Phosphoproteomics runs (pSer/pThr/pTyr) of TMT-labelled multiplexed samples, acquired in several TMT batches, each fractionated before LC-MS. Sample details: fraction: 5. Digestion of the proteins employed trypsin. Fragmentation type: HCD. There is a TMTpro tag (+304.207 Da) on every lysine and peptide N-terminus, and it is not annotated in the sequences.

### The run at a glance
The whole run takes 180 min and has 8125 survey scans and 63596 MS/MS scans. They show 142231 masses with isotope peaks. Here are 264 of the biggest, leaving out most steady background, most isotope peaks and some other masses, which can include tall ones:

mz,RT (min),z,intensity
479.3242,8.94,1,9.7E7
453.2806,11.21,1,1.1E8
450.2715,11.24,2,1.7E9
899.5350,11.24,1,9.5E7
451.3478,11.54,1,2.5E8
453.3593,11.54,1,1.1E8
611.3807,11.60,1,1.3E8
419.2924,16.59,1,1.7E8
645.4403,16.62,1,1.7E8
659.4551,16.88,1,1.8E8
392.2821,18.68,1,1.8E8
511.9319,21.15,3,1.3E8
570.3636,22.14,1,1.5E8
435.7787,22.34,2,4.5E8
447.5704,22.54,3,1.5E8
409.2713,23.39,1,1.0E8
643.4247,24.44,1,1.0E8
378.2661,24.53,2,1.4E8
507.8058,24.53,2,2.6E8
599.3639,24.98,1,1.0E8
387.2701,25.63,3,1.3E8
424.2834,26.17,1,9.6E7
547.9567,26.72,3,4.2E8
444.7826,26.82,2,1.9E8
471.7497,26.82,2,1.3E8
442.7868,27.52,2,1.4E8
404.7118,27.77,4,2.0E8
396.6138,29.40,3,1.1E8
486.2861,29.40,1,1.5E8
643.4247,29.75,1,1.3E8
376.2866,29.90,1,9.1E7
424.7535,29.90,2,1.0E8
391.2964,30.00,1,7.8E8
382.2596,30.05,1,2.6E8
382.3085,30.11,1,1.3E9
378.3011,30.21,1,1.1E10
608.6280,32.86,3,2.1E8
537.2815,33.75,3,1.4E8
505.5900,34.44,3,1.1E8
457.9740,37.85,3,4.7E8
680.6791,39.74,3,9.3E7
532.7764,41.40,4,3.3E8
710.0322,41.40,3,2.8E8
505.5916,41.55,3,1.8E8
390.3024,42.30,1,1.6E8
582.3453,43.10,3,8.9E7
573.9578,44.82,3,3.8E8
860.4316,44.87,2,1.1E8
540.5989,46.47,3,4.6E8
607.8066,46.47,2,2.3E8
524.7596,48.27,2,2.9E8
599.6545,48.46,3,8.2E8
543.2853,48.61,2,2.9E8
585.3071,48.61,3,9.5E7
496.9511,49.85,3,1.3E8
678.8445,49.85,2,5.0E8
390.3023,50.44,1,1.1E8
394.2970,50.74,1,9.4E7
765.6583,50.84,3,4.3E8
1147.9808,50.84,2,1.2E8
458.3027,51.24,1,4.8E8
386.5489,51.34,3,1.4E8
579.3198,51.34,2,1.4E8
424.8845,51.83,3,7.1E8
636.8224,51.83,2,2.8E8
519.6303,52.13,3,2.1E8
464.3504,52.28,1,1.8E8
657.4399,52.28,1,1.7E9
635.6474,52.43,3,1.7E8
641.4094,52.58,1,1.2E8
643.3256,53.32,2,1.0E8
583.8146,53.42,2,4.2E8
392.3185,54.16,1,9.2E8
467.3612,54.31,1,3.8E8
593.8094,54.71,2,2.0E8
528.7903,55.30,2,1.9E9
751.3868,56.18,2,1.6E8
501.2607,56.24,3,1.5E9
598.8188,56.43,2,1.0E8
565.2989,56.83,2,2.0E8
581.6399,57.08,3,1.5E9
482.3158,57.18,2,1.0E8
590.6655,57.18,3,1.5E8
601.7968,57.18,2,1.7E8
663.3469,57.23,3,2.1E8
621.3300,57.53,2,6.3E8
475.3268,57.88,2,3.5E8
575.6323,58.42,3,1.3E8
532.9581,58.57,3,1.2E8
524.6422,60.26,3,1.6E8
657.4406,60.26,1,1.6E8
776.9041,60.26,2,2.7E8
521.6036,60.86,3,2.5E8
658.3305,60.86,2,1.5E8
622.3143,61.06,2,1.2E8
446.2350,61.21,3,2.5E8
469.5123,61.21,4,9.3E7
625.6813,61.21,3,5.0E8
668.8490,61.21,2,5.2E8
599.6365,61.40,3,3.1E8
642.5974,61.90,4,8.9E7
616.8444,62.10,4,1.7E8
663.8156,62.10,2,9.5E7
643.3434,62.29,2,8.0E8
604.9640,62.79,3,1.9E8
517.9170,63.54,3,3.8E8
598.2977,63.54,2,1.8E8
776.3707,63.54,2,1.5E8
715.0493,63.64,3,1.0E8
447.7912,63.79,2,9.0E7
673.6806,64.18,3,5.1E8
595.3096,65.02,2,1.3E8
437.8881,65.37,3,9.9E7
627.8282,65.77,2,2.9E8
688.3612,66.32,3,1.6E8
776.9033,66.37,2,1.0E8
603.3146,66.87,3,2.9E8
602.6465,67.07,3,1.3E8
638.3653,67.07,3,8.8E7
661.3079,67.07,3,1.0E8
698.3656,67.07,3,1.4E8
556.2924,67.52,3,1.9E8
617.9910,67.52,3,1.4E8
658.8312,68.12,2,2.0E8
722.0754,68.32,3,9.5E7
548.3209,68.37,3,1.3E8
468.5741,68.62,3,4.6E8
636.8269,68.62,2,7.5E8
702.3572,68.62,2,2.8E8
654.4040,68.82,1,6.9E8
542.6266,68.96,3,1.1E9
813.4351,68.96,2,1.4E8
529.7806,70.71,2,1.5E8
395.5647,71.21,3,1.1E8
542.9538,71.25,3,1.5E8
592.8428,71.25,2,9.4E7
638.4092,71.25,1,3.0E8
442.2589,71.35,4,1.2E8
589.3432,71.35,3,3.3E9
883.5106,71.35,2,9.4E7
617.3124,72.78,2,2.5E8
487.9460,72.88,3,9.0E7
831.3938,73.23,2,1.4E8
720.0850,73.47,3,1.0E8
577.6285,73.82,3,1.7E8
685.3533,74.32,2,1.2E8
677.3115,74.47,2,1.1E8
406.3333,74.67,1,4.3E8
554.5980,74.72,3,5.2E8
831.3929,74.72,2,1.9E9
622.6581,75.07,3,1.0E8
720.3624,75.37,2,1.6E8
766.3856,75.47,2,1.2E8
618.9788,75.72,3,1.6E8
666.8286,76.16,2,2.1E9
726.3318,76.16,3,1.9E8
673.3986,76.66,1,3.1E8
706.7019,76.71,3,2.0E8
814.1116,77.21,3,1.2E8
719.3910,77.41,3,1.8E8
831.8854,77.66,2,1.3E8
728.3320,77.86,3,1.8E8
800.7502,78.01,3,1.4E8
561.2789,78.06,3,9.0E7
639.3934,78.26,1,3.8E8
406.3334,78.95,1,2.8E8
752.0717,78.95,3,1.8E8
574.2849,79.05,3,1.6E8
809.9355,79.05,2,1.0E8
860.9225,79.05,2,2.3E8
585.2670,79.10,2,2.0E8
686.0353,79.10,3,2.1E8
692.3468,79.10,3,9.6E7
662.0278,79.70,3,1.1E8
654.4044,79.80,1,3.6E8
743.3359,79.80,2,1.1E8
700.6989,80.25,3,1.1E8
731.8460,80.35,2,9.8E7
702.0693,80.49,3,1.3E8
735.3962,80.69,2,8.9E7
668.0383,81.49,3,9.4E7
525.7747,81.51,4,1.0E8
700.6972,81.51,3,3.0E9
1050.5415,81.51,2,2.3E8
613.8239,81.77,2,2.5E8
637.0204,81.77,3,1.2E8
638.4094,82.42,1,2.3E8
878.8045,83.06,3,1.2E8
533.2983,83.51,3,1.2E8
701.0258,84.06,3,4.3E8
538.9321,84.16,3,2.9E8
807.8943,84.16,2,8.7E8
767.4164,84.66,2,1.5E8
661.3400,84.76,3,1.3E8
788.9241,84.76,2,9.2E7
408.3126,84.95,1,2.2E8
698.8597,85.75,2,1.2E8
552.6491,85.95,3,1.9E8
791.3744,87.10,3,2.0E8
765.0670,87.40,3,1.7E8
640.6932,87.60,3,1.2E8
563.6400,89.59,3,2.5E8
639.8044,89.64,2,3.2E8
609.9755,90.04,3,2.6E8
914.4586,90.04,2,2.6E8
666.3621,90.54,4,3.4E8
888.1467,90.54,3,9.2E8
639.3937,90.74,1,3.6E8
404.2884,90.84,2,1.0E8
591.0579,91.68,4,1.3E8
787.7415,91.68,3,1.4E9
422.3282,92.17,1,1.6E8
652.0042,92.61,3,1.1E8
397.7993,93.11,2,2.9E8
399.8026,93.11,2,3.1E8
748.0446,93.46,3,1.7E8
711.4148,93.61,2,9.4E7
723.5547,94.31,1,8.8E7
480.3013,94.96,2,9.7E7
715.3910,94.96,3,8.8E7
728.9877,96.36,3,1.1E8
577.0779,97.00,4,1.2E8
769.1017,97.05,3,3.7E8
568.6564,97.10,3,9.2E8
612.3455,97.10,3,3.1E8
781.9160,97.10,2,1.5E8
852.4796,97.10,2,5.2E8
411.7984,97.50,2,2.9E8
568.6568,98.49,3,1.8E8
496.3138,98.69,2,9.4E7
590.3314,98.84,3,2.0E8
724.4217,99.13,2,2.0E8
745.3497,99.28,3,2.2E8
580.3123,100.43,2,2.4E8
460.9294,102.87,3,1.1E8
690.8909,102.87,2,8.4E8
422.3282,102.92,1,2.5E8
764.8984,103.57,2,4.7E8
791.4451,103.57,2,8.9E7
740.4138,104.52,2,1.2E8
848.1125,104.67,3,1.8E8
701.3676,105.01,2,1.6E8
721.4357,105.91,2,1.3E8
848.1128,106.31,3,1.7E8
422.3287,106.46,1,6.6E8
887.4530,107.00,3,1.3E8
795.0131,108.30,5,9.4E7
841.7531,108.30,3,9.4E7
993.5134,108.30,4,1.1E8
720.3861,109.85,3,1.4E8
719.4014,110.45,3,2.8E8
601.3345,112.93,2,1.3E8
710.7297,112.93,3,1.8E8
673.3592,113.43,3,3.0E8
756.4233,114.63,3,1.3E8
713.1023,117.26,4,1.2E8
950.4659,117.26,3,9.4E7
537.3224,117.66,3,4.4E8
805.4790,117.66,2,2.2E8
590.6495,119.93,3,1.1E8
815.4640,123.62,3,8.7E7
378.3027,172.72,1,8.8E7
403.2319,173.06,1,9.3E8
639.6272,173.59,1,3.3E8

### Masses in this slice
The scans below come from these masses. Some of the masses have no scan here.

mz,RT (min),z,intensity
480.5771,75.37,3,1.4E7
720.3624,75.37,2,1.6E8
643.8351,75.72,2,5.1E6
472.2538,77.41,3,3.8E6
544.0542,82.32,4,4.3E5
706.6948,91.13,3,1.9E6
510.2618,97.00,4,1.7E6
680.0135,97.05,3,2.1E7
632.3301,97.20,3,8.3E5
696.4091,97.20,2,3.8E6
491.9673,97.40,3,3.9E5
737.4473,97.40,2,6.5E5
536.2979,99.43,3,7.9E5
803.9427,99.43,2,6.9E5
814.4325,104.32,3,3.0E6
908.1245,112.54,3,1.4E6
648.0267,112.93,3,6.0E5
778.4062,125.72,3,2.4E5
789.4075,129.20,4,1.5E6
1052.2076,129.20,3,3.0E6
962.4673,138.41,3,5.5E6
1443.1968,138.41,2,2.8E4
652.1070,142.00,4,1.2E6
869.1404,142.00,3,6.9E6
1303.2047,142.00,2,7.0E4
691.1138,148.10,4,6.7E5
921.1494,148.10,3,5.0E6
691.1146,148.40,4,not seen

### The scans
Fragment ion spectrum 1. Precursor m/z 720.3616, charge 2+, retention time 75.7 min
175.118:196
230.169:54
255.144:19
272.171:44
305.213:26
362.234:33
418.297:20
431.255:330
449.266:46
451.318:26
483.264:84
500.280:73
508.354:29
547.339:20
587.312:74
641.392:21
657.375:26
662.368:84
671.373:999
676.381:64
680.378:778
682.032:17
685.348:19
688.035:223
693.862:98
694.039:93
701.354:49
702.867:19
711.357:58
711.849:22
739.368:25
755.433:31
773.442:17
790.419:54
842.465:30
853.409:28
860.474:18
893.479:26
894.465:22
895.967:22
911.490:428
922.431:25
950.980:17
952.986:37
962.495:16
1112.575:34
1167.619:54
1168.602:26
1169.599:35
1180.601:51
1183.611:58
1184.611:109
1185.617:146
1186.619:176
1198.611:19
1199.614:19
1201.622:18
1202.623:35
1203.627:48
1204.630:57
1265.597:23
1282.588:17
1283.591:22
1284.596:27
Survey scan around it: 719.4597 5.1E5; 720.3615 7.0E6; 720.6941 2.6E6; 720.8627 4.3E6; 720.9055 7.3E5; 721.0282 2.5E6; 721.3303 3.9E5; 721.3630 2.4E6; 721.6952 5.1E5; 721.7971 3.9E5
Assigned peaks: y1 at 175.118 | tag ion at 305.213 | b1 at 362.234 | b2-H3PO4 at 431.255 | y4 at 500.280 | y5 at 587.312 | b4-H3PO4 at 641.392 | parent-H3PO4²⁺ at 671.373 | y6 at 701.354 | parent-H2O²⁺ at 711.357 | parent-NH3²⁺ at 711.849 | b4 at 739.368 | b5-H3PO4 at 755.433 | b6-H3PO4 at 842.465 | b5 at 853.409 | y8-H2O at 893.479 | y8-NH3 at 894.465 | y8 at 911.490 | b6-H2O at 922.431 | b9-H3PO4 at 1167.619 | b9 at 1265.597
Ranked matches:
* GS[Phospho]PLNSPLDR 99%

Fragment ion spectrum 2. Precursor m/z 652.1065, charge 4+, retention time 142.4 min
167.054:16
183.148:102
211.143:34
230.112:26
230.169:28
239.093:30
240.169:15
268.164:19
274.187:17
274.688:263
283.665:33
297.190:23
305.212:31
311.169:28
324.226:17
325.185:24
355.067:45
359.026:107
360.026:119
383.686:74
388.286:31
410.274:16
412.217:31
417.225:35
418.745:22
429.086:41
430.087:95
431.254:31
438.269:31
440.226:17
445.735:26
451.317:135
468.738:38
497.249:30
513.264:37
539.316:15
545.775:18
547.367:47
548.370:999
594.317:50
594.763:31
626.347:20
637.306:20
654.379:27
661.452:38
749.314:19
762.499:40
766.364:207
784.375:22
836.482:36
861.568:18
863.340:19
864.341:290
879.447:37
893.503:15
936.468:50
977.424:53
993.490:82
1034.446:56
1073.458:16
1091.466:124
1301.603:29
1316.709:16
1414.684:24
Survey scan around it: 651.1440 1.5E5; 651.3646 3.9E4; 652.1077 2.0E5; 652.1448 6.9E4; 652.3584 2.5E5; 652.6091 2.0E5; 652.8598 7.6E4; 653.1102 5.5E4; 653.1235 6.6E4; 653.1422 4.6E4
Assigned peaks: int PI-CO at 183.148 | int PI at 211.143 | int TQ at 230.112 | int GPI at 268.164 | y2²⁺ at 274.688 | tag ion at 305.212 | int PII at 324.226 | int LGGP at 325.185 | b2-H3PO4 at 431.254 | y1 at 451.317 | y2 at 548.370 | b3-H3PO4 at 594.317 | int PIITTQ at 654.379 | y3 at 661.452 | b4 at 749.314 | y4 at 762.499 | b5-H3PO4 at 766.364 | y5 at 861.568 | b5 at 864.341 | b6-H3PO4 at 879.447 | b7-H3PO4 at 936.468 | b6 at 977.424 | b8-H3PO4 at 993.490 | b7 at 1034.446 | b8-H2O at 1073.458 | b8 at 1091.466 | b10 at 1301.603 | b11-H3PO4 at 1316.709 | b11 at 1414.684
Ranked matches:
* GS[Phospho]YGDLGGPIITTQVTIPK 98%

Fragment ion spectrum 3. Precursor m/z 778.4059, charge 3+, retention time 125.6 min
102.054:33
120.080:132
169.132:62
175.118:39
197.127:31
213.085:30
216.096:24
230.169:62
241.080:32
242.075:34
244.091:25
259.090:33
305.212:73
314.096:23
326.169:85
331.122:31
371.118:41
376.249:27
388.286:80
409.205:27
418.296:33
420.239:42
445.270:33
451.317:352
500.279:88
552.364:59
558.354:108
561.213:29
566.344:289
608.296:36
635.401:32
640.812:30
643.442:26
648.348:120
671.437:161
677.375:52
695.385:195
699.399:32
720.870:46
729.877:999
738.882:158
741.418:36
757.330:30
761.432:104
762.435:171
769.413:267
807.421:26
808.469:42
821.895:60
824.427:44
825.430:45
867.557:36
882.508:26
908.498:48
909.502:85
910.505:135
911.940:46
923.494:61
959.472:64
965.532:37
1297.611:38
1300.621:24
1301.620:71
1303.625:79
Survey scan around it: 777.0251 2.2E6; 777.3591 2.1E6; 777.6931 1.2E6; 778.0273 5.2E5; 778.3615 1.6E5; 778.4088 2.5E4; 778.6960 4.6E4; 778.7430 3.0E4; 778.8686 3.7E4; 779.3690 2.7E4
Assigned peaks: Imm-E at 102.054 | tag ion at 305.212 | int PVE at 326.169 | int SQD at 331.122 | b1 at 376.249 | b2-H3PO4 at 445.270 | y1 at 451.317 | b3-H3PO4 at 558.354 | y2 at 566.344 | b4-H3PO4 at 671.437 | y3-H2O at 677.375 | y3 at 695.385 | a4 at 741.418 | b4 at 769.413 | y4 at 808.469 | b6-H3PO4 at 867.557 | y5 at 923.494 | b6 at 965.532
Ranked matches:
* AS[Phospho]LLPVETSQDLEDK 95%

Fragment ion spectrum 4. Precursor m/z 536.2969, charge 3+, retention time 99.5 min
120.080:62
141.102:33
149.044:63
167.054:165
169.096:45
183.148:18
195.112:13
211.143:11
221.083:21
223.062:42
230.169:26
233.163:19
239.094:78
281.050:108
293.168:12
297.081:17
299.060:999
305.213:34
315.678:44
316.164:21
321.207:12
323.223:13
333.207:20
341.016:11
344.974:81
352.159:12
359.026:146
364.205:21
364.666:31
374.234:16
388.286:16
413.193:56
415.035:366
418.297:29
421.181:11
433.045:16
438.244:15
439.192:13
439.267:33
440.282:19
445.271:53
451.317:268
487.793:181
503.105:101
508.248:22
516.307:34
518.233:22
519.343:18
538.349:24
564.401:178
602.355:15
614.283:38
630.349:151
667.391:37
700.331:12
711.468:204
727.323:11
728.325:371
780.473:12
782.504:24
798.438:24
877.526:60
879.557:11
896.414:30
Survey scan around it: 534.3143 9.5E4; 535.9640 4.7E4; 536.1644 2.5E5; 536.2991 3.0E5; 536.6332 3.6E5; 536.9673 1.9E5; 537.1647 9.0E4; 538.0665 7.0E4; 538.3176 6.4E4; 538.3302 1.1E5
Assigned peaks: Imm-F at 120.080 | tag ion at 305.213 | int PAF at 316.164 | y5²⁺ at 440.282 | b2-H3PO4 at 445.271 | y1 at 451.317 | b3-H3PO4 at 516.307 | y2 at 564.401 | b3 at 614.283 | b4-H3PO4 at 630.349 | a4 at 700.331 | y3 at 711.468 | b4 at 728.325 | y4 at 782.504 | b6-H3PO4 at 798.438 | y5 at 879.557 | b6 at 896.414
Ranked matches:
* S[Phospho]AANPAFLK 98%

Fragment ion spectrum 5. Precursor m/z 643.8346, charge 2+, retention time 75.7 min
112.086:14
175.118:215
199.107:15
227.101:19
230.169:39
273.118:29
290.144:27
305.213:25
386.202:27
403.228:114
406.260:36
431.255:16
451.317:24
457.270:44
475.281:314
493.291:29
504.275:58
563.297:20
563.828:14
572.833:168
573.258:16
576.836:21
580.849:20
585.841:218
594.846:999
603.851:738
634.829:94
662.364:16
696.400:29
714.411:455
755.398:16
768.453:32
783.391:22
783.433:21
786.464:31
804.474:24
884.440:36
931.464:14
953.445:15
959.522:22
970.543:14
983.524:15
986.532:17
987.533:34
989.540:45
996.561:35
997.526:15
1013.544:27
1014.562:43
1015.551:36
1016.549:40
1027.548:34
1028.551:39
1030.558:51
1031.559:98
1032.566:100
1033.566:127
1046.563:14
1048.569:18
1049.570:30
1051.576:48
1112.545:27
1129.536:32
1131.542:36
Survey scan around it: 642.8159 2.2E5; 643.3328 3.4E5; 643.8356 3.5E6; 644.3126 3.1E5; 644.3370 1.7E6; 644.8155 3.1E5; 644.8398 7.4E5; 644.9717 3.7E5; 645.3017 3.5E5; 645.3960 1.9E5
Assigned peaks: Imm-R-NH3 at 112.086 | y1 at 175.118 | y2-NH3 at 273.118 | y2 at 290.144 | tag ion at 305.213 | y3-NH3 at 386.202 | y3 at 403.228 | b2-H3PO4 at 475.281 | y4 at 504.275 | b2 at 573.258 | parent-H3PO4²⁺ at 594.846 | parent-H2O²⁺ at 634.829 | y6-H2O at 696.400 | y6 at 714.411 | a4 at 755.398 | b4 at 783.391 | b5-H3PO4 at 786.464 | b5 at 884.440 | b6 at 997.526 | b7 at 1112.545
Ranked matches:
* ST[Phospho]PLTLDR 70%

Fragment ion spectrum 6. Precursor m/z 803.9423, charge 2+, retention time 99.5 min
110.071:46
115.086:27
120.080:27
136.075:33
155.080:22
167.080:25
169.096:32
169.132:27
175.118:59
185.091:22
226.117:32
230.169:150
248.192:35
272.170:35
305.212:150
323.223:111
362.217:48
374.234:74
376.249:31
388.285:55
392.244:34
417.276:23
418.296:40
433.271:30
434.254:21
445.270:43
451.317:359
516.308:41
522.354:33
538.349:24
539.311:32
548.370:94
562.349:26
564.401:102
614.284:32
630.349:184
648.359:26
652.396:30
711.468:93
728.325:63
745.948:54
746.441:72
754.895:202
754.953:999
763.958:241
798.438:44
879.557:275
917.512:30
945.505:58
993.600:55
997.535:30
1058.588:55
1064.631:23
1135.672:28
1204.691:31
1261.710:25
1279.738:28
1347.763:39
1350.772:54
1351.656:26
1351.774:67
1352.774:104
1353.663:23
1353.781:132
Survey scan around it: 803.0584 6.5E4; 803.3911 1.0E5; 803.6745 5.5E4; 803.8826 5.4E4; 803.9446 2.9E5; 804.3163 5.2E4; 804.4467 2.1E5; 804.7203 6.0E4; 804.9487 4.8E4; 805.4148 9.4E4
Same neutral mass as scan 4, in a different charge state and at about the same time. Recurring here: that scan's b3, b4, y1, y2, y3 and y5.
Assigned peaks: Imm-F at 120.080 | int PA at 169.096 | tag ion at 305.212 | b2-H3PO4 at 445.270 | y1 at 451.317 | b3-H3PO4 at 516.308 | y2 at 564.401 | b3 at 614.284 | b4-H3PO4 at 630.349 | y3 at 711.468 | b4 at 728.325 | parent-H3PO4²⁺ at 754.953 | b6-H3PO4 at 798.438 | y5 at 879.557 | b7-H3PO4 at 945.505 | y6 at 993.600 | b8-H3PO4 at 1058.588 | y7 at 1064.631 | y8 at 1135.672
Ranked matches:
* S[Phospho]AANPAFLK 98%

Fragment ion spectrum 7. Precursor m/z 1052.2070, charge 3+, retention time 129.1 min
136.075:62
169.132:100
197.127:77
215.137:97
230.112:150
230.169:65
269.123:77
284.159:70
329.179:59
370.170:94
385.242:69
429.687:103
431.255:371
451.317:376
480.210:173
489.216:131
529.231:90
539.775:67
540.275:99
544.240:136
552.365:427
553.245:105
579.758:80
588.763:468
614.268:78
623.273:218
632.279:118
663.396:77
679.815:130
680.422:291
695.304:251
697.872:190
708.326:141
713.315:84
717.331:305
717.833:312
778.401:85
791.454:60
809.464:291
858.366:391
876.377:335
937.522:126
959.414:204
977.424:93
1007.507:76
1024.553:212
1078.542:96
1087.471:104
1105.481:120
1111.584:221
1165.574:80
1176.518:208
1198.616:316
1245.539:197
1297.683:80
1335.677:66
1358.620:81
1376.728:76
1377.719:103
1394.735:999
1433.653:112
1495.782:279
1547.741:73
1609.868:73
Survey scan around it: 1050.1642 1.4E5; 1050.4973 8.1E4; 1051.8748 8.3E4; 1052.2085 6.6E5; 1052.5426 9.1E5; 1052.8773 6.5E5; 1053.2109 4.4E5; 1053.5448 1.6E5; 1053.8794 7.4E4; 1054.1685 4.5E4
Assigned peaks: Imm-Y at 136.075 | int PV-CO at 169.132 | int PV at 197.127 | int LT at 215.137 | int TQ at 230.112 | int PVS at 284.159 | int ASLG at 329.179 | int GLLT at 385.242 | b2-H3PO4 at 431.255 | y1 at 451.317 | b2 at 529.231 | y2 at 552.365 | y3-NH3 at 663.396 | y3 at 680.422 | b4-H2O at 695.304 | y10²⁺ at 697.872 | b4 at 713.315 | b5-H3PO4 at 778.401 | y4-H2O at 791.454 | y4 at 809.464 | b5-H2O at 858.366 | b5 at 876.377 | y5 at 937.522 | b6-H2O at 959.414 | b6 at 977.424 | b7-H3PO4 at 1007.507 | y6 at 1024.553 | b8-H3PO4 at 1078.542 | b7-H2O at 1087.471 | b7 at 1105.481 | y7 at 1111.584 | b9-H3PO4 at 1165.574 | b8 at 1176.518 | y8 at 1198.616 | b9-H2O at 1245.539 | y9 at 1297.683 | b11-H3PO4 at 1335.677 | b10-H2O at 1358.620 | y10-H2O at 1376.728 | y10-NH3 at 1377.719 | y10 at 1394.735 | b11 at 1433.653 | y11 at 1495.782
Ranked matches:
* GS[Phospho]PSYTQASLGLLTPVSSSQEQTK 98%

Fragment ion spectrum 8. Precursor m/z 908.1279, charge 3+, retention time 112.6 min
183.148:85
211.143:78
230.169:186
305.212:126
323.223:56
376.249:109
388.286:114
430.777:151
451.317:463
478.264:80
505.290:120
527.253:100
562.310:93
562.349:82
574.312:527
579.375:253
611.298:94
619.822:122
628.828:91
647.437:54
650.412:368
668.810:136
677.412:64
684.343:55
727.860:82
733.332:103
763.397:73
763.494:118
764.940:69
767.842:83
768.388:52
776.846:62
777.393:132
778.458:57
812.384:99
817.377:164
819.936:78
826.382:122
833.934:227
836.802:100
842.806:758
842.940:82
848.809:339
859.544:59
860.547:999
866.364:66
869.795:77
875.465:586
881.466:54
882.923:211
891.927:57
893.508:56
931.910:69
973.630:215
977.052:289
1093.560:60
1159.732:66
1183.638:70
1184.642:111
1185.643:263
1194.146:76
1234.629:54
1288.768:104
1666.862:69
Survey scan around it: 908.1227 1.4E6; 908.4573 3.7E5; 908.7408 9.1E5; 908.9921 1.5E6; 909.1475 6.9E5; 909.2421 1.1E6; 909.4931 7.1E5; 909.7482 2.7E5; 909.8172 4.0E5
Assigned peaks: int LP-CO at 183.148 | int LP at 211.143 | tag ion at 305.212 | b1 at 376.249 | y5²⁺ at 430.777 | y1 at 451.317 | b7-H3PO4²⁺ at 478.264 | b2 at 505.290 | b7²⁺ at 527.253 | y2-NH3 at 562.349 | b3-H3PO4 at 574.312 | y2 at 579.375 | b9-H3PO4²⁺ at 611.298 | y3 at 650.412 | b10-H3PO4²⁺ at 668.810 | b11-H3PO4²⁺ at 733.332 | y4 at 763.494 | b12-H3PO4²⁺ at 776.846 | y11-NH3²⁺ at 777.393 | b13-H3PO4²⁺ at 826.382 | y5 at 860.547 | b13-H2O²⁺ at 866.364 | parent-H3PO4³⁺ at 875.465 | b14-H3PO4²⁺ at 882.923 | b14²⁺ at 931.910 | y6 at 973.630 | y16-H3PO4²⁺ at 977.052 | y8 at 1159.732 | y9 at 1288.768
Ranked matches:
* AES[Phospho]PAGRVS[Phospho]DESVLPLAQK 99%

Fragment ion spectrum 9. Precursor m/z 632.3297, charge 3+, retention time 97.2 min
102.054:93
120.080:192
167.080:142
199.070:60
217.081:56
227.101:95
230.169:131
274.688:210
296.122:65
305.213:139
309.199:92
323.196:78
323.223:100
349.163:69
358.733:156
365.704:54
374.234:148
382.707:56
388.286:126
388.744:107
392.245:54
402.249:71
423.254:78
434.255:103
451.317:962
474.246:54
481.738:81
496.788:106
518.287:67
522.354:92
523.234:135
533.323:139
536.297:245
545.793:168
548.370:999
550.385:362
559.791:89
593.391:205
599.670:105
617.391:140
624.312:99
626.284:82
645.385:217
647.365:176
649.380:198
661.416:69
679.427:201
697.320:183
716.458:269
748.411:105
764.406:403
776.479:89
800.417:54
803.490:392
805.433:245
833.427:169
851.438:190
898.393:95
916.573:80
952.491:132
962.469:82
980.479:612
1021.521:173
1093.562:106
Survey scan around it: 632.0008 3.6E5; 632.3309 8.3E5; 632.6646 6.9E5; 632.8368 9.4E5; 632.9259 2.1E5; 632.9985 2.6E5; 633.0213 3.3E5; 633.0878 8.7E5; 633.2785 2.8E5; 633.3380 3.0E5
Assigned peaks: Imm-E at 102.054 | Imm-F at 120.080 | tag ion at 305.213 | y4²⁺ at 388.744 | y5-H3PO4²⁺ at 423.254 | b1 at 434.255 | y1 at 451.317 | y6-H3PO4²⁺ at 496.788 | b2 at 533.323 | y2 at 550.385 | parent-H3PO4³⁺ at 599.670 | b3 at 647.365 | y3-H2O at 661.416 | y3 at 679.427 | b4 at 748.411 | y4 at 776.479 | b5 at 805.433 | b7-H3PO4 at 1021.521
Ranked matches:
* EVNTGFS[Phospho]PEVK 99%

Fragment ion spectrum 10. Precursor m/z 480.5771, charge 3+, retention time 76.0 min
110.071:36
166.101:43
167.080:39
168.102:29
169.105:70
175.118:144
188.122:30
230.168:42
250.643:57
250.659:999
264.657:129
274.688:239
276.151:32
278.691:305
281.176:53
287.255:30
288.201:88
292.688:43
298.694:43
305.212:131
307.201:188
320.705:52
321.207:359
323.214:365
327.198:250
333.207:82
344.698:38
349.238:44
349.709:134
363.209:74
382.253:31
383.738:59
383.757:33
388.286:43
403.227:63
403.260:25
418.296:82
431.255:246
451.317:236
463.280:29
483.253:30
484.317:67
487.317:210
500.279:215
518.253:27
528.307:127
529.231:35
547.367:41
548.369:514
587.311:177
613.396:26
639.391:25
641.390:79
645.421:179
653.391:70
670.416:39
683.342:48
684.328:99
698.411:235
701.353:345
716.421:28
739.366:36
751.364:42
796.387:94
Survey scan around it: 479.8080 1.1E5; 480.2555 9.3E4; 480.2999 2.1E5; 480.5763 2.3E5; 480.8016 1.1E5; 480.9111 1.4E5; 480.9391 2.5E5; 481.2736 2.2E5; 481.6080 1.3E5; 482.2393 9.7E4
Same neutral mass as scan 1, in a different charge state and at about the same time. Recurring here: scan 1's b4, y1, y4, y5 and y6.
Assigned peaks: y1 at 175.118 | y4²⁺ at 250.643 | tag ion at 305.212 | y3 at 403.227 | b2-H3PO4 at 431.255 | y4-NH3 at 483.253 | y4 at 500.279 | b3-H3PO4 at 528.307 | b2 at 529.231 | y5 at 587.311 | b4-H3PO4 at 641.390 | y6-H2O at 683.342 | y6-NH3 at 684.328 | y6 at 701.353 | b4 at 739.366
Ranked matches:
* GS[Phospho]PLNSPLDR 98%

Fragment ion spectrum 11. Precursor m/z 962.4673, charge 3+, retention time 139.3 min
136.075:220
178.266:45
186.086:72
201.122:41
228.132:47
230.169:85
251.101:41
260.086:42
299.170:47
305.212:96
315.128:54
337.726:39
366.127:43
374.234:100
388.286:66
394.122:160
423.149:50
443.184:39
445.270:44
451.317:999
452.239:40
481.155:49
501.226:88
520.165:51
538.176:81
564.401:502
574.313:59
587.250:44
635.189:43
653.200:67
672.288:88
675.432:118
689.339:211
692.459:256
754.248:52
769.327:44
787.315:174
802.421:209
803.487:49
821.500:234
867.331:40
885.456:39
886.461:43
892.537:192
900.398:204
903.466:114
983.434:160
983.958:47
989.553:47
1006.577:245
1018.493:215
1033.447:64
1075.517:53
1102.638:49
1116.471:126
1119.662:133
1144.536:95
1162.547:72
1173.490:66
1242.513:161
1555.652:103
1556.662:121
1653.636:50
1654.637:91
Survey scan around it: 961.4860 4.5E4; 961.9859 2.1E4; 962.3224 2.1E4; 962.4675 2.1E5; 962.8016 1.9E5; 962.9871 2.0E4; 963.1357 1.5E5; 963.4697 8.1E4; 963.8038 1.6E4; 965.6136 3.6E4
Assigned peaks: Imm-Y at 136.075 | int NA at 186.086 | int LN at 228.132 | int SY at 251.101 | int DGS at 260.086 | int LNA at 299.170 | tag ion at 305.212 | int NAE at 315.128 | int SYD at 366.127 | int YDD at 394.122 | int DGSY at 423.149 | int NAEQ at 443.184 | b2-H3PO4 at 445.270 | y1 at 451.317 | int SYDD at 481.155 | y2 at 564.401 | b3-H3PO4 at 574.313 | b3 at 672.288 | y3-NH3 at 675.432 | b4-H3PO4 at 689.339 | y3 at 692.459 | b4 at 787.315 | b5-H3PO4 at 802.421 | y4-H2O at 803.487 | y4 at 821.500 | y13²⁺ at 885.456 | y5 at 892.537 | b5 at 900.398 | b6-H3PO4 at 903.466 | b6-H2O at 983.434 | y6-NH3 at 989.553 | y6 at 1006.577 | b7-H3PO4 at 1018.493 | b8-H3PO4 at 1075.517 | y7-NH3 at 1102.638 | b7 at 1116.471 | y7 at 1119.662 | b9-H3PO4 at 1162.547 | b8 at 1173.490 | b9-H2O at 1242.513 | b12-H3PO4 at 1555.652 | b12-H3PO4+i at 1556.662 | b12 at 1653.636 | b12+i at 1654.637
Ranked matches:
* S[Phospho]AEDLTDGSYDDILNAEQLK 98%

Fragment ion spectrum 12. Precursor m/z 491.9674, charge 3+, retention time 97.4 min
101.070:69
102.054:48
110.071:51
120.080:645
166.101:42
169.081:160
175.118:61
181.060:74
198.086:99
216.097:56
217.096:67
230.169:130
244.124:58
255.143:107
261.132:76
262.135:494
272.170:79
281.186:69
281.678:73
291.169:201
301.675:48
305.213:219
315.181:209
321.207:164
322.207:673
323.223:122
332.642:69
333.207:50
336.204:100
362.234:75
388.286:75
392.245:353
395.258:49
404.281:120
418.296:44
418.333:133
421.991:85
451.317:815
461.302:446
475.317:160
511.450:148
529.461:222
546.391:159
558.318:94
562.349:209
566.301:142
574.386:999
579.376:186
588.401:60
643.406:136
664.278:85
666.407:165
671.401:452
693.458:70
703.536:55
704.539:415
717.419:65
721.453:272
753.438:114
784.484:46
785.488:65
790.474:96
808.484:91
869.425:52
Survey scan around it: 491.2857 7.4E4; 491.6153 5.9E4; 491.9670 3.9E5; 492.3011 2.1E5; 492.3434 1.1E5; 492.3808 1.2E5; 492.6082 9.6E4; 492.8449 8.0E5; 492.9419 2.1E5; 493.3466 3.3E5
Assigned peaks: Imm-Q at 101.070 | Imm-F at 120.080 | y2-NH3²⁺ at 281.678 | tag ion at 305.213 | b1 at 404.281 | y1 at 451.317 | b2 at 461.302 | a3 at 546.391 | y2-NH3 at 562.349 | b3 at 574.386 | y2 at 579.376 | y3 at 666.407 | a4 at 693.458 | b4 at 721.453 | y4 at 753.438 | b5-H2O at 790.474 | b5 at 808.484
Ranked matches:
* VGLFSSQK 99%

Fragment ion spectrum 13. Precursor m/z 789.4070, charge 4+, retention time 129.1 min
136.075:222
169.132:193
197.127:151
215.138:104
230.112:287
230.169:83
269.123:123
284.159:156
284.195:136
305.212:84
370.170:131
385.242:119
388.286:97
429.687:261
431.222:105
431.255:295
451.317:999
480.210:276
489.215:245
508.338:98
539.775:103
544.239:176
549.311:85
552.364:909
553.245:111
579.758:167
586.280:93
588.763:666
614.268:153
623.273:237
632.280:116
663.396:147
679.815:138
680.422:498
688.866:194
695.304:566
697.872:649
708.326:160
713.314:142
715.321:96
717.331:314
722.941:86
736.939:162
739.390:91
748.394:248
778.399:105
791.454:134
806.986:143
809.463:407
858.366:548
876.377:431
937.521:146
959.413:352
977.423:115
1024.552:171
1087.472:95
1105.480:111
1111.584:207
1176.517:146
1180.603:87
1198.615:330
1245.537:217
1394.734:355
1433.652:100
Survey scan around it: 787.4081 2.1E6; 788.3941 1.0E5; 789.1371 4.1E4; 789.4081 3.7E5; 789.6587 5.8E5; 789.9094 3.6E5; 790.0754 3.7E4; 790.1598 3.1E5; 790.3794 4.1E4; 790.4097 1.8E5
Same neutral mass as scan 7, at another charge and at about the same time. Shared peaks include scan 7's y3, y4, y5, y6, y7, y8, y10 and y10²⁺.
Assigned peaks: Imm-Y at 136.075 | int PV-CO at 169.132 | int PV at 197.127 | int LT at 215.138 | int TQ at 230.112 | int PVS at 284.159 | int LGL at 284.195 | tag ion at 305.212 | int GLLT at 385.242 | b2-H3PO4 at 431.255 | y1 at 451.317 | y2 at 552.364 | int PVSSSQ at 586.280 | y3-NH3 at 663.396 | y3 at 680.422 | y10-H2O²⁺ at 688.866 | b4-H2O at 695.304 | y10²⁺ at 697.872 | b4 at 713.314 | y11-H2O²⁺ at 739.390 | y11²⁺ at 748.394 | b5-H3PO4 at 778.399 | y4-H2O at 791.454 | y4 at 809.463 | b5-H2O at 858.366 | b5 at 876.377 | y5 at 937.521 | b6-H2O at 959.413 | b6 at 977.423 | y6 at 1024.552 | b7-H2O at 1087.472 | b7 at 1105.480 | y7 at 1111.584 | b8 at 1176.517 | y8-H2O at 1180.603 | y8 at 1198.615 | b9-H2O at 1245.537 | y10 at 1394.734 | b11 at 1433.652
Ranked matches:
* GS[Phospho]PSYTQASLGLLTPVSSSQEQTK 98%

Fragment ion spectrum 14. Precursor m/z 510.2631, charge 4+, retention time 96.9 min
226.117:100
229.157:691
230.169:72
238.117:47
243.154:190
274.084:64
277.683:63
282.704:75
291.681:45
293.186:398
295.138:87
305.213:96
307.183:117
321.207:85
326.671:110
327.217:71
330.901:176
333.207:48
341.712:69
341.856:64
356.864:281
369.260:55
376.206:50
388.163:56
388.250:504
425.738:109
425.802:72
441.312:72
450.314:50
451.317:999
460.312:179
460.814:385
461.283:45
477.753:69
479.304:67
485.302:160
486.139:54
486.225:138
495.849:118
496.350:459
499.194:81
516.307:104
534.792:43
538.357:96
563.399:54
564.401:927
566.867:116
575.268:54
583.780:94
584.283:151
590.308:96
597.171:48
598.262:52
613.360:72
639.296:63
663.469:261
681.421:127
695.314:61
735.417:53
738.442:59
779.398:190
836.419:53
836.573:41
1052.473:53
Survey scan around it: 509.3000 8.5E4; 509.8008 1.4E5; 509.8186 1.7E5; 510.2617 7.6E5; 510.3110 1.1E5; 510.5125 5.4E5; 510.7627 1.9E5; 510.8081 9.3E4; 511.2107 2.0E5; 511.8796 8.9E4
Assigned peaks: y2²⁺ at 282.704 | tag ion at 305.213 | y1 at 451.317 | y6-H3PO4²⁺ at 479.304 | b2-H3PO4 at 485.302 | b1 at 486.225 | y2 at 564.401 | y3 at 663.469 | b4-H3PO4 at 681.421 | b5-H3PO4 at 738.442 | b4 at 779.398 | b5 at 836.419 | b7-H3PO4 at 1052.473
Ranked matches:
* T[Phospho]PPVGM[Oxidation]S[Phospho]PQVLK 99%

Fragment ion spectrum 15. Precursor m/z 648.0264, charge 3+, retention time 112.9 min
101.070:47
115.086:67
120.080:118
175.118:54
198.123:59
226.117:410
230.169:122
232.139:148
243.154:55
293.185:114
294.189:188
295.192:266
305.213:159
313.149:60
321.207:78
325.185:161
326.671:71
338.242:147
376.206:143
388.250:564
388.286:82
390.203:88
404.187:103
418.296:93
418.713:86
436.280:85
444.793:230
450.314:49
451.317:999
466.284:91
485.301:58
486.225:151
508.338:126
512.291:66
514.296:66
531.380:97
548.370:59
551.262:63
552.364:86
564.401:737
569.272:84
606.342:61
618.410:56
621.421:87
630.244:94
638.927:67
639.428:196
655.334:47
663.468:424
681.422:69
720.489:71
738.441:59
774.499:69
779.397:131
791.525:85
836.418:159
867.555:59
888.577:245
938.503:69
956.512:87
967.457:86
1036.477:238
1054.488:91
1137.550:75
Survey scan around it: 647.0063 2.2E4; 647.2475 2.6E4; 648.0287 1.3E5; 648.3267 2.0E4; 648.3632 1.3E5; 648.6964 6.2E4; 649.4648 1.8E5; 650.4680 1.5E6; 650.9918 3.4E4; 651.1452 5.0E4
Against scan 14, this peptide measures about 95.97 Da lighter. The peaks in common include that scan's b1, b4, b5, y1, y2 and y3.
Assigned peaks: Imm-Q at 101.070 | int PQ-CO at 198.123 | int PQ at 226.117 | tag ion at 305.213 | int SPQ at 313.149 | int PQV at 325.185 | y5-NH3²⁺ at 436.280 | y5²⁺ at 444.793 | y1 at 451.317 | b2-H3PO4 at 485.301 | b1 at 486.225 | y2 at 564.401 | int PPVGMS at 569.272 | y3 at 663.468 | b4-H3PO4 at 681.422 | b5-H3PO4 at 738.441 | y4-NH3 at 774.499 | b4 at 779.397 | y4 at 791.525 | b5 at 836.418 | y5 at 888.577 | b7-H3PO4 at 956.512 | b6 at 967.457 | b7-H2O at 1036.477 | b7 at 1054.488
Ranked matches:
* T[Phospho]PPVGMSPQVLK 99%

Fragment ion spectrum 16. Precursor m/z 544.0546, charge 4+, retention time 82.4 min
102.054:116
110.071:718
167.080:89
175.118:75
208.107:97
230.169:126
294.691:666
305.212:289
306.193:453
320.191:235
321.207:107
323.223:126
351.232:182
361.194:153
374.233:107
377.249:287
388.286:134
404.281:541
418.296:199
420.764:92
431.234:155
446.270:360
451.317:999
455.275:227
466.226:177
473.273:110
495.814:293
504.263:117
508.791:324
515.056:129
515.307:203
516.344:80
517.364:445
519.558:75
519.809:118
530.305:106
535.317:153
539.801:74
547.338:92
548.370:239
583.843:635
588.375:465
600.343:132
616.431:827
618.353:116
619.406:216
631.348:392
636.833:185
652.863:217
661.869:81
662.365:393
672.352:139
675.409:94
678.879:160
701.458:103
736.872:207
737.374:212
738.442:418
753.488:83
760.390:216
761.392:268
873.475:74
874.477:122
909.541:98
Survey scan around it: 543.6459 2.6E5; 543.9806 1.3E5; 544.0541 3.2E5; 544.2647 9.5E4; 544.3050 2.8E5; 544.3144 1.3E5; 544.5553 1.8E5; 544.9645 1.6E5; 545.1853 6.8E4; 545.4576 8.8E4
Assigned peaks: Imm-E at 102.054 | Imm-H at 110.071 | y2²⁺ at 294.691 | tag ion at 305.212 | y3²⁺ at 351.232 | b4²⁺ at 377.249 | b1 at 404.281 | b5²⁺ at 420.764 | y1 at 451.317 | b6-H3PO4²⁺ at 455.275 | int PPAAE at 466.226 | b6²⁺ at 504.263 | b2 at 517.364 | parent-H3PO4⁴⁺ at 519.558 | parent-H3PO4⁴⁺+i at 519.809 | y7²⁺ at 535.317 | parent-NH3⁴⁺ at 539.801 | y8²⁺ at 583.843 | y2 at 588.375 | b3 at 616.431 | y9-H3PO4²⁺ at 618.353 | b9²⁺ at 636.833 | y10-H3PO4²⁺ at 661.869 | b10²⁺ at 672.352 | y3 at 701.458 | b11²⁺ at 736.872 | b11²⁺+i at 737.374 | b4 at 753.488 | b6-H3PO4 at 909.541
Ranked matches:
* VLVHSS[Phospho]PPAAEIHK 98%

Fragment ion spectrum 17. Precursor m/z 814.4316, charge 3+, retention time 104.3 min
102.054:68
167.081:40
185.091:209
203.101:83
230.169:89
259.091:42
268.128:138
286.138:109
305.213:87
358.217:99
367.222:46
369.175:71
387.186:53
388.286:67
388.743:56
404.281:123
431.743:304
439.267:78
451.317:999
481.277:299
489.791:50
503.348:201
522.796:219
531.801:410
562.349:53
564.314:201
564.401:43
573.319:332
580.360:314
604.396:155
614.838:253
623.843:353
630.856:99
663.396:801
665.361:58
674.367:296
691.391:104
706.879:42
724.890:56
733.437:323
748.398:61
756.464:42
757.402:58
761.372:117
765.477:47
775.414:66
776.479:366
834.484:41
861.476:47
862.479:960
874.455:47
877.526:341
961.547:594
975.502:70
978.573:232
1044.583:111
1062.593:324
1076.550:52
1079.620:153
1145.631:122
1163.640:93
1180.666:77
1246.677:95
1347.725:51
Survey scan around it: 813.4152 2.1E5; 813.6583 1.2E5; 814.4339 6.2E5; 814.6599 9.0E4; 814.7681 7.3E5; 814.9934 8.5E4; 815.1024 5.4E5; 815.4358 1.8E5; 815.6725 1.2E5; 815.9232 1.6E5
Assigned peaks: Imm-E at 102.054 | int TT-H2O at 185.091 | int TT at 203.101 | int EE at 259.091 | tag ion at 305.213 | y4-H3PO4²⁺ at 388.743 | b1 at 404.281 | y5-H3PO4²⁺ at 439.267 | y1 at 451.317 | y6-H3PO4²⁺ at 489.791 | b2 at 503.348 | y2-H2O at 562.349 | y2 at 580.360 | b3 at 604.396 | y3-H3PO4 at 663.396 | b4 at 733.437 | y3 at 761.372 | y4-H3PO4 at 776.479 | a5 at 834.484 | b5 at 862.479 | y4 at 874.455 | y5-H3PO4 at 877.526 | b6 at 961.547 | y5 at 975.502 | y6-H3PO4 at 978.573 | b7-H2O at 1044.583 | b7 at 1062.593 | y6 at 1076.550 | y7-H3PO4 at 1079.620 | b8-H2O at 1145.631 | b8 at 1163.640 | y8-H3PO4 at 1180.666 | b9-H2O at 1246.677 | b10-H2O at 1347.725
Ranked matches:
* VVTEEVTTTTTTIT[Phospho]EK 99%

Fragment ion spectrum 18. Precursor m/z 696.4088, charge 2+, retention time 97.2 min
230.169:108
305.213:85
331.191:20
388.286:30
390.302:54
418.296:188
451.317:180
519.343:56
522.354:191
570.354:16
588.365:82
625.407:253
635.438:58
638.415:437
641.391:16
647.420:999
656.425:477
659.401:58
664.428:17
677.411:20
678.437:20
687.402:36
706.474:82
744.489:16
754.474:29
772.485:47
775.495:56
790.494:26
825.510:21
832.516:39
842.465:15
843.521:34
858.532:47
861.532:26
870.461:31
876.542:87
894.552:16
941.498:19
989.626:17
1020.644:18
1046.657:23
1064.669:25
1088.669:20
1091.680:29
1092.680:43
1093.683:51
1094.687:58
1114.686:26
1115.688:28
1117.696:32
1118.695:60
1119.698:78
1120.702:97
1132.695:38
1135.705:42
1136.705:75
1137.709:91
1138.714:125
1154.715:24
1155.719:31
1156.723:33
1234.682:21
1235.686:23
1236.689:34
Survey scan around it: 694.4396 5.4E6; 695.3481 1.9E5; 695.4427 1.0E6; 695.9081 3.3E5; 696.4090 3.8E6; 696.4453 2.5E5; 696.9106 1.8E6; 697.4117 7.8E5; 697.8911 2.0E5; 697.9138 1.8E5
Assigned peaks: tag ion at 305.213 | a1 at 390.302 | b1 at 418.296 | y1 at 451.317 | b2 at 519.343 | y2 at 522.354 | b3-H3PO4 at 588.365 | y3 at 635.438 | parent-H3PO4²⁺ at 647.420 | b4-H3PO4 at 659.401 | parent-H2O²⁺ at 687.402 | y4 at 706.474 | b5-H3PO4 at 772.485 | y5-H3PO4 at 775.495 | a5 at 842.465 | b6-H3PO4 at 843.521 | b5 at 870.461 | y6-H3PO4 at 876.542 | b6 at 941.498
Ranked matches:
* LTS[Phospho]AIAK 35%
* LTS[Phospho]ALAK 30%
* ITS[Phospho]AIAK 30%
Leucine and isoleucine cannot be told apart here.

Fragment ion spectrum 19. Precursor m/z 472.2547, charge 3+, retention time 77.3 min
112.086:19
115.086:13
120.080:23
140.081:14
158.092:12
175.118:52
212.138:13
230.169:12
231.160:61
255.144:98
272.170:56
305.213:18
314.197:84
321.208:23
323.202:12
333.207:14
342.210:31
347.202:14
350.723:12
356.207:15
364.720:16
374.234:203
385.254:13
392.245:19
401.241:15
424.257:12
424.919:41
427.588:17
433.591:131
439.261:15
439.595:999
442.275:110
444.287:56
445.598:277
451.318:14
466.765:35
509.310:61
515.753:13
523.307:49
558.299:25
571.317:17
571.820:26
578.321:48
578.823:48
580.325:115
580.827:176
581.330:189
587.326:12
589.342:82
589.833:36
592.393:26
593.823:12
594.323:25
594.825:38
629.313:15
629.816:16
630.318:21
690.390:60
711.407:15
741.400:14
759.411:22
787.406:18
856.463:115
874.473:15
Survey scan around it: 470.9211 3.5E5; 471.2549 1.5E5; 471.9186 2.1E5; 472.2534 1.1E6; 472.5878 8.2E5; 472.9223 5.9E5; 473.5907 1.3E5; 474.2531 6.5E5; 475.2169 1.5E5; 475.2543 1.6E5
Assigned peaks: Imm-R-NH3 at 112.086 | Imm-F at 120.080 | y1-NH3 at 158.092 | y1 at 175.118 | b1²⁺ at 231.160 | y2-NH3 at 255.144 | y2 at 272.170 | tag ion at 305.213 | b3-H3PO4²⁺ at 314.197 | b4-H3PO4²⁺ at 364.720 | y3 at 385.254 | parent-H3PO4³⁺ at 439.595 | y4 at 442.275 | b6-H3PO4²⁺ at 466.765 | b6²⁺ at 515.753 | b7-H3PO4²⁺ at 523.307 | y5 at 589.342 | y6 at 690.390 | y7-H3PO4 at 759.411 | y8-H3PO4 at 856.463
Ranked matches:
* RPS[Phospho]TFGIPR 98%

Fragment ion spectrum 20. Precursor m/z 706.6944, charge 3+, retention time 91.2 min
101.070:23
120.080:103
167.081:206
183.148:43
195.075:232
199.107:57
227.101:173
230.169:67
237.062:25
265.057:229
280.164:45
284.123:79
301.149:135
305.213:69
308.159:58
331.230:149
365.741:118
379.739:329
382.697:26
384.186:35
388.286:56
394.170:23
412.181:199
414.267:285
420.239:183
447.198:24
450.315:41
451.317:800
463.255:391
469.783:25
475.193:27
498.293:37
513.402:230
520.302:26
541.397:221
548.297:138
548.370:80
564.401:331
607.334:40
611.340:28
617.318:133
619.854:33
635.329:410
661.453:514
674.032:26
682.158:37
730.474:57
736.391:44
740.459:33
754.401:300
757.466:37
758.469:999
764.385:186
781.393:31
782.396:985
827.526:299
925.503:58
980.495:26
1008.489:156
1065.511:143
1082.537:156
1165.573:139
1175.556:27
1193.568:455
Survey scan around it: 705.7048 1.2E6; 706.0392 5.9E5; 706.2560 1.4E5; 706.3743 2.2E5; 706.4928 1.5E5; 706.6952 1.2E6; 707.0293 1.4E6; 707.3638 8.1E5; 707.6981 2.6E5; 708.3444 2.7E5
Assigned peaks: Imm-Q at 101.070 | Imm-F at 120.080 | int PE-CO at 199.107 | int PE at 227.101 | int PS[Phospho]-CO at 237.062 | int PS[Phospho] at 265.057 | int PEG at 284.123 | tag ion at 305.213 | y3²⁺ at 331.230 | y4-H3PO4²⁺ at 365.741 | int PEGQ at 412.181 | y5-H3PO4²⁺ at 414.267 | b1 at 420.239 | y1 at 451.317 | y5²⁺ at 463.255 | int PS[Phospho]PL at 475.193 | a2 at 520.302 | b2 at 548.297 | y2 at 564.401 | a3 at 607.334 | b3-H2O at 617.318 | y9-H3PO4²⁺ at 619.854 | b3 at 635.329 | y3 at 661.453 | parent-H3PO4³⁺ at 674.032 | y4-H3PO4 at 730.474 | a4 at 754.401 | b4-H2O at 764.385 | b4 at 782.396 | y5-H3PO4 at 827.526 | y5 at 925.503 | a6 at 980.495 | b6 at 1008.489 | b7 at 1065.511 | a8 at 1165.573 | b8-H2O at 1175.556 | b8 at 1193.568
Ranked matches:
* DQSFPEGQPS[Phospho]PLK 99%

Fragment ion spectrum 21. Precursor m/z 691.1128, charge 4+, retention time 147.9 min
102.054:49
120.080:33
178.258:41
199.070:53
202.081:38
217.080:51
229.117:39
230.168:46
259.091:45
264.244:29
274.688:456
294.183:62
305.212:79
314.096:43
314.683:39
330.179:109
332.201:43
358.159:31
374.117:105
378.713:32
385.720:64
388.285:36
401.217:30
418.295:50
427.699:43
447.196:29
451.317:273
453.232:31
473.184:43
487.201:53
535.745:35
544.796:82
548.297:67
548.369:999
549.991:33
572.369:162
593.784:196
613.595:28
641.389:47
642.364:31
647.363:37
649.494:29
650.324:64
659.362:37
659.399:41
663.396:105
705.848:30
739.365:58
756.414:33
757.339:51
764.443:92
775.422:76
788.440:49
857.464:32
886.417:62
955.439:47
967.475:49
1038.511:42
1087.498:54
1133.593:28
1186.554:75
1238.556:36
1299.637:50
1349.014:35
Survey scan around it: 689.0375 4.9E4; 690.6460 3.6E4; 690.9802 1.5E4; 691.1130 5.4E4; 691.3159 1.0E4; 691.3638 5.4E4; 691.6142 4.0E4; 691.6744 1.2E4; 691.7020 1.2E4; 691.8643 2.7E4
Assigned peaks: Imm-E at 102.054 | int SE-H2O at 199.070 | int SN at 202.081 | int SE at 217.080 | int LD at 229.117 | int EE at 259.091 | y2²⁺ at 274.688 | tag ion at 305.212 | y3²⁺ at 332.201 | int LDE at 358.159 | int DEE at 374.117 | y1 at 451.317 | int DEEV at 473.184 | int LDEE at 487.201 | y2 at 548.369 | b3-H3PO4 at 572.369 | b4-H3PO4 at 659.399 | y3 at 663.396 | b4-H2O at 739.365 | y4 at 764.443 | y11²⁺ at 788.440 | b5 at 886.417 | b6-H2O at 955.439 | b7 at 1087.498 | b8 at 1186.554 | b9 at 1299.637
Ranked matches:
* VS[Phospho]VSESNVLLDEEVLTDPK 95%

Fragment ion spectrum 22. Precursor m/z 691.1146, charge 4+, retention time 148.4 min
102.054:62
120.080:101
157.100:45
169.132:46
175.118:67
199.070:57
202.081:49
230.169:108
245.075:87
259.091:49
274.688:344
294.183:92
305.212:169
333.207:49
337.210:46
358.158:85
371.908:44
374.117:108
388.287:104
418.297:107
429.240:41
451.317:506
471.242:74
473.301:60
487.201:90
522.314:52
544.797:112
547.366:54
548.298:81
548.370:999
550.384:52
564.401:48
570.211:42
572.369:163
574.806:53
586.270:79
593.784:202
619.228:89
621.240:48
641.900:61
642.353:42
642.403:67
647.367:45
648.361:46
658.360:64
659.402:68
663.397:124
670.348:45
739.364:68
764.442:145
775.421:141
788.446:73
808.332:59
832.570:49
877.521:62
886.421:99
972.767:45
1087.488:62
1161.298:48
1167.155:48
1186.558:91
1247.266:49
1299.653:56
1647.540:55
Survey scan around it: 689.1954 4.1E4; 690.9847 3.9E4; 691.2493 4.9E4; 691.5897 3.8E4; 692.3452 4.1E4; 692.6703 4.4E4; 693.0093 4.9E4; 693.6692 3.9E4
Same precursor as scan 21. Recurring here: scan 21's b8, b9, y1, y2, y2²⁺, y3, y4 and y11²⁺.
Assigned peaks: Imm-E at 102.054 | int SN at 202.081 | int DE at 245.075 | int EE at 259.091 | y2²⁺ at 274.688 | tag ion at 305.212 | int LDE at 358.158 | int DEE at 374.117 | y1 at 451.317 | int LLDE at 471.242 | b2-H3PO4 at 473.301 | int LDEE at 487.201 | y2 at 548.370 | b3-H3PO4 at 572.369 | a3 at 642.353 | b4-H3PO4 at 659.402 | y3 at 663.397 | b3 at 670.348 | b4-H2O at 739.364 | y4 at 764.442 | y11²⁺ at 788.446 | y5 at 877.521 | b5 at 886.421 | b7 at 1087.488 | b8 at 1186.558 | b9 at 1299.653
Ranked matches:
* VS[Phospho]VSESNVLLDEEVLTDPK 98%

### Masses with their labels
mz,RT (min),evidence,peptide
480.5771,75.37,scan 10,GS[Phospho]PLNSPLDR
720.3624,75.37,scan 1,GS[Phospho]PLNSPLDR
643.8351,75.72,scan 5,ST[Phospho]PLTLDR (uncertain)
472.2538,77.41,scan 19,RPS[Phospho]TFGIPR
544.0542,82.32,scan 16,VLVHSS[Phospho]PPAAEIHK
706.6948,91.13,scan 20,DQSFPEGQPS[Phospho]PLK
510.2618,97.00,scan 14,T[Phospho]PPVGM[Oxidation]S[Phospho]PQVLK
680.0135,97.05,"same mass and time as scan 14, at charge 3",T[Phospho]PPVGM[Oxidation]S[Phospho]PQVLK
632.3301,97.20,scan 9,EVNTGFS[Phospho]PEVK
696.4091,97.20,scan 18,LTS[Phospho]AIAK (I or L uncertain)
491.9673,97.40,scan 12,VGLFSSQK
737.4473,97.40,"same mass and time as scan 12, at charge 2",VGLFSSQK
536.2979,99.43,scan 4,S[Phospho]AANPAFLK
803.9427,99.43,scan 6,S[Phospho]AANPAFLK
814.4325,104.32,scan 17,VVTEEVTTTTTTIT[Phospho]EK
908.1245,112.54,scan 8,AES[Phospho]PAGRVS[Phospho]DESVLPLAQK
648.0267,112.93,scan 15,T[Phospho]PPVGMSPQVLK
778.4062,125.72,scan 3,AS[Phospho]LLPVETSQDLEDK
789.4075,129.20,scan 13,GS[Phospho]PSYTQASLGLLTPVSSSQEQTK
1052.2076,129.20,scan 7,GS[Phospho]PSYTQASLGLLTPVSSSQEQTK
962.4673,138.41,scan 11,S[Phospho]AEDLTDGSYDDILNAEQLK
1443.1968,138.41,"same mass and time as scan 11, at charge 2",S[Phospho]AEDLTDGSYDDILNAEQLK
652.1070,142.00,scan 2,GS[Phospho]YGDLGGPIITTQVTIPK
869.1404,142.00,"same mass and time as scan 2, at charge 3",GS[Phospho]YGDLGGPIITTQVTIPK
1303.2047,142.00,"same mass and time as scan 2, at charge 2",GS[Phospho]YGDLGGPIITTQVTIPK
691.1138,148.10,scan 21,VS[Phospho]VSESNVLLDEEVLTDPK
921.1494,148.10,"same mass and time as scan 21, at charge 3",VS[Phospho]VSESNVLLDEEVLTDPK
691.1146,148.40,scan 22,VS[Phospho]VSESNVLLDEEVLTDPK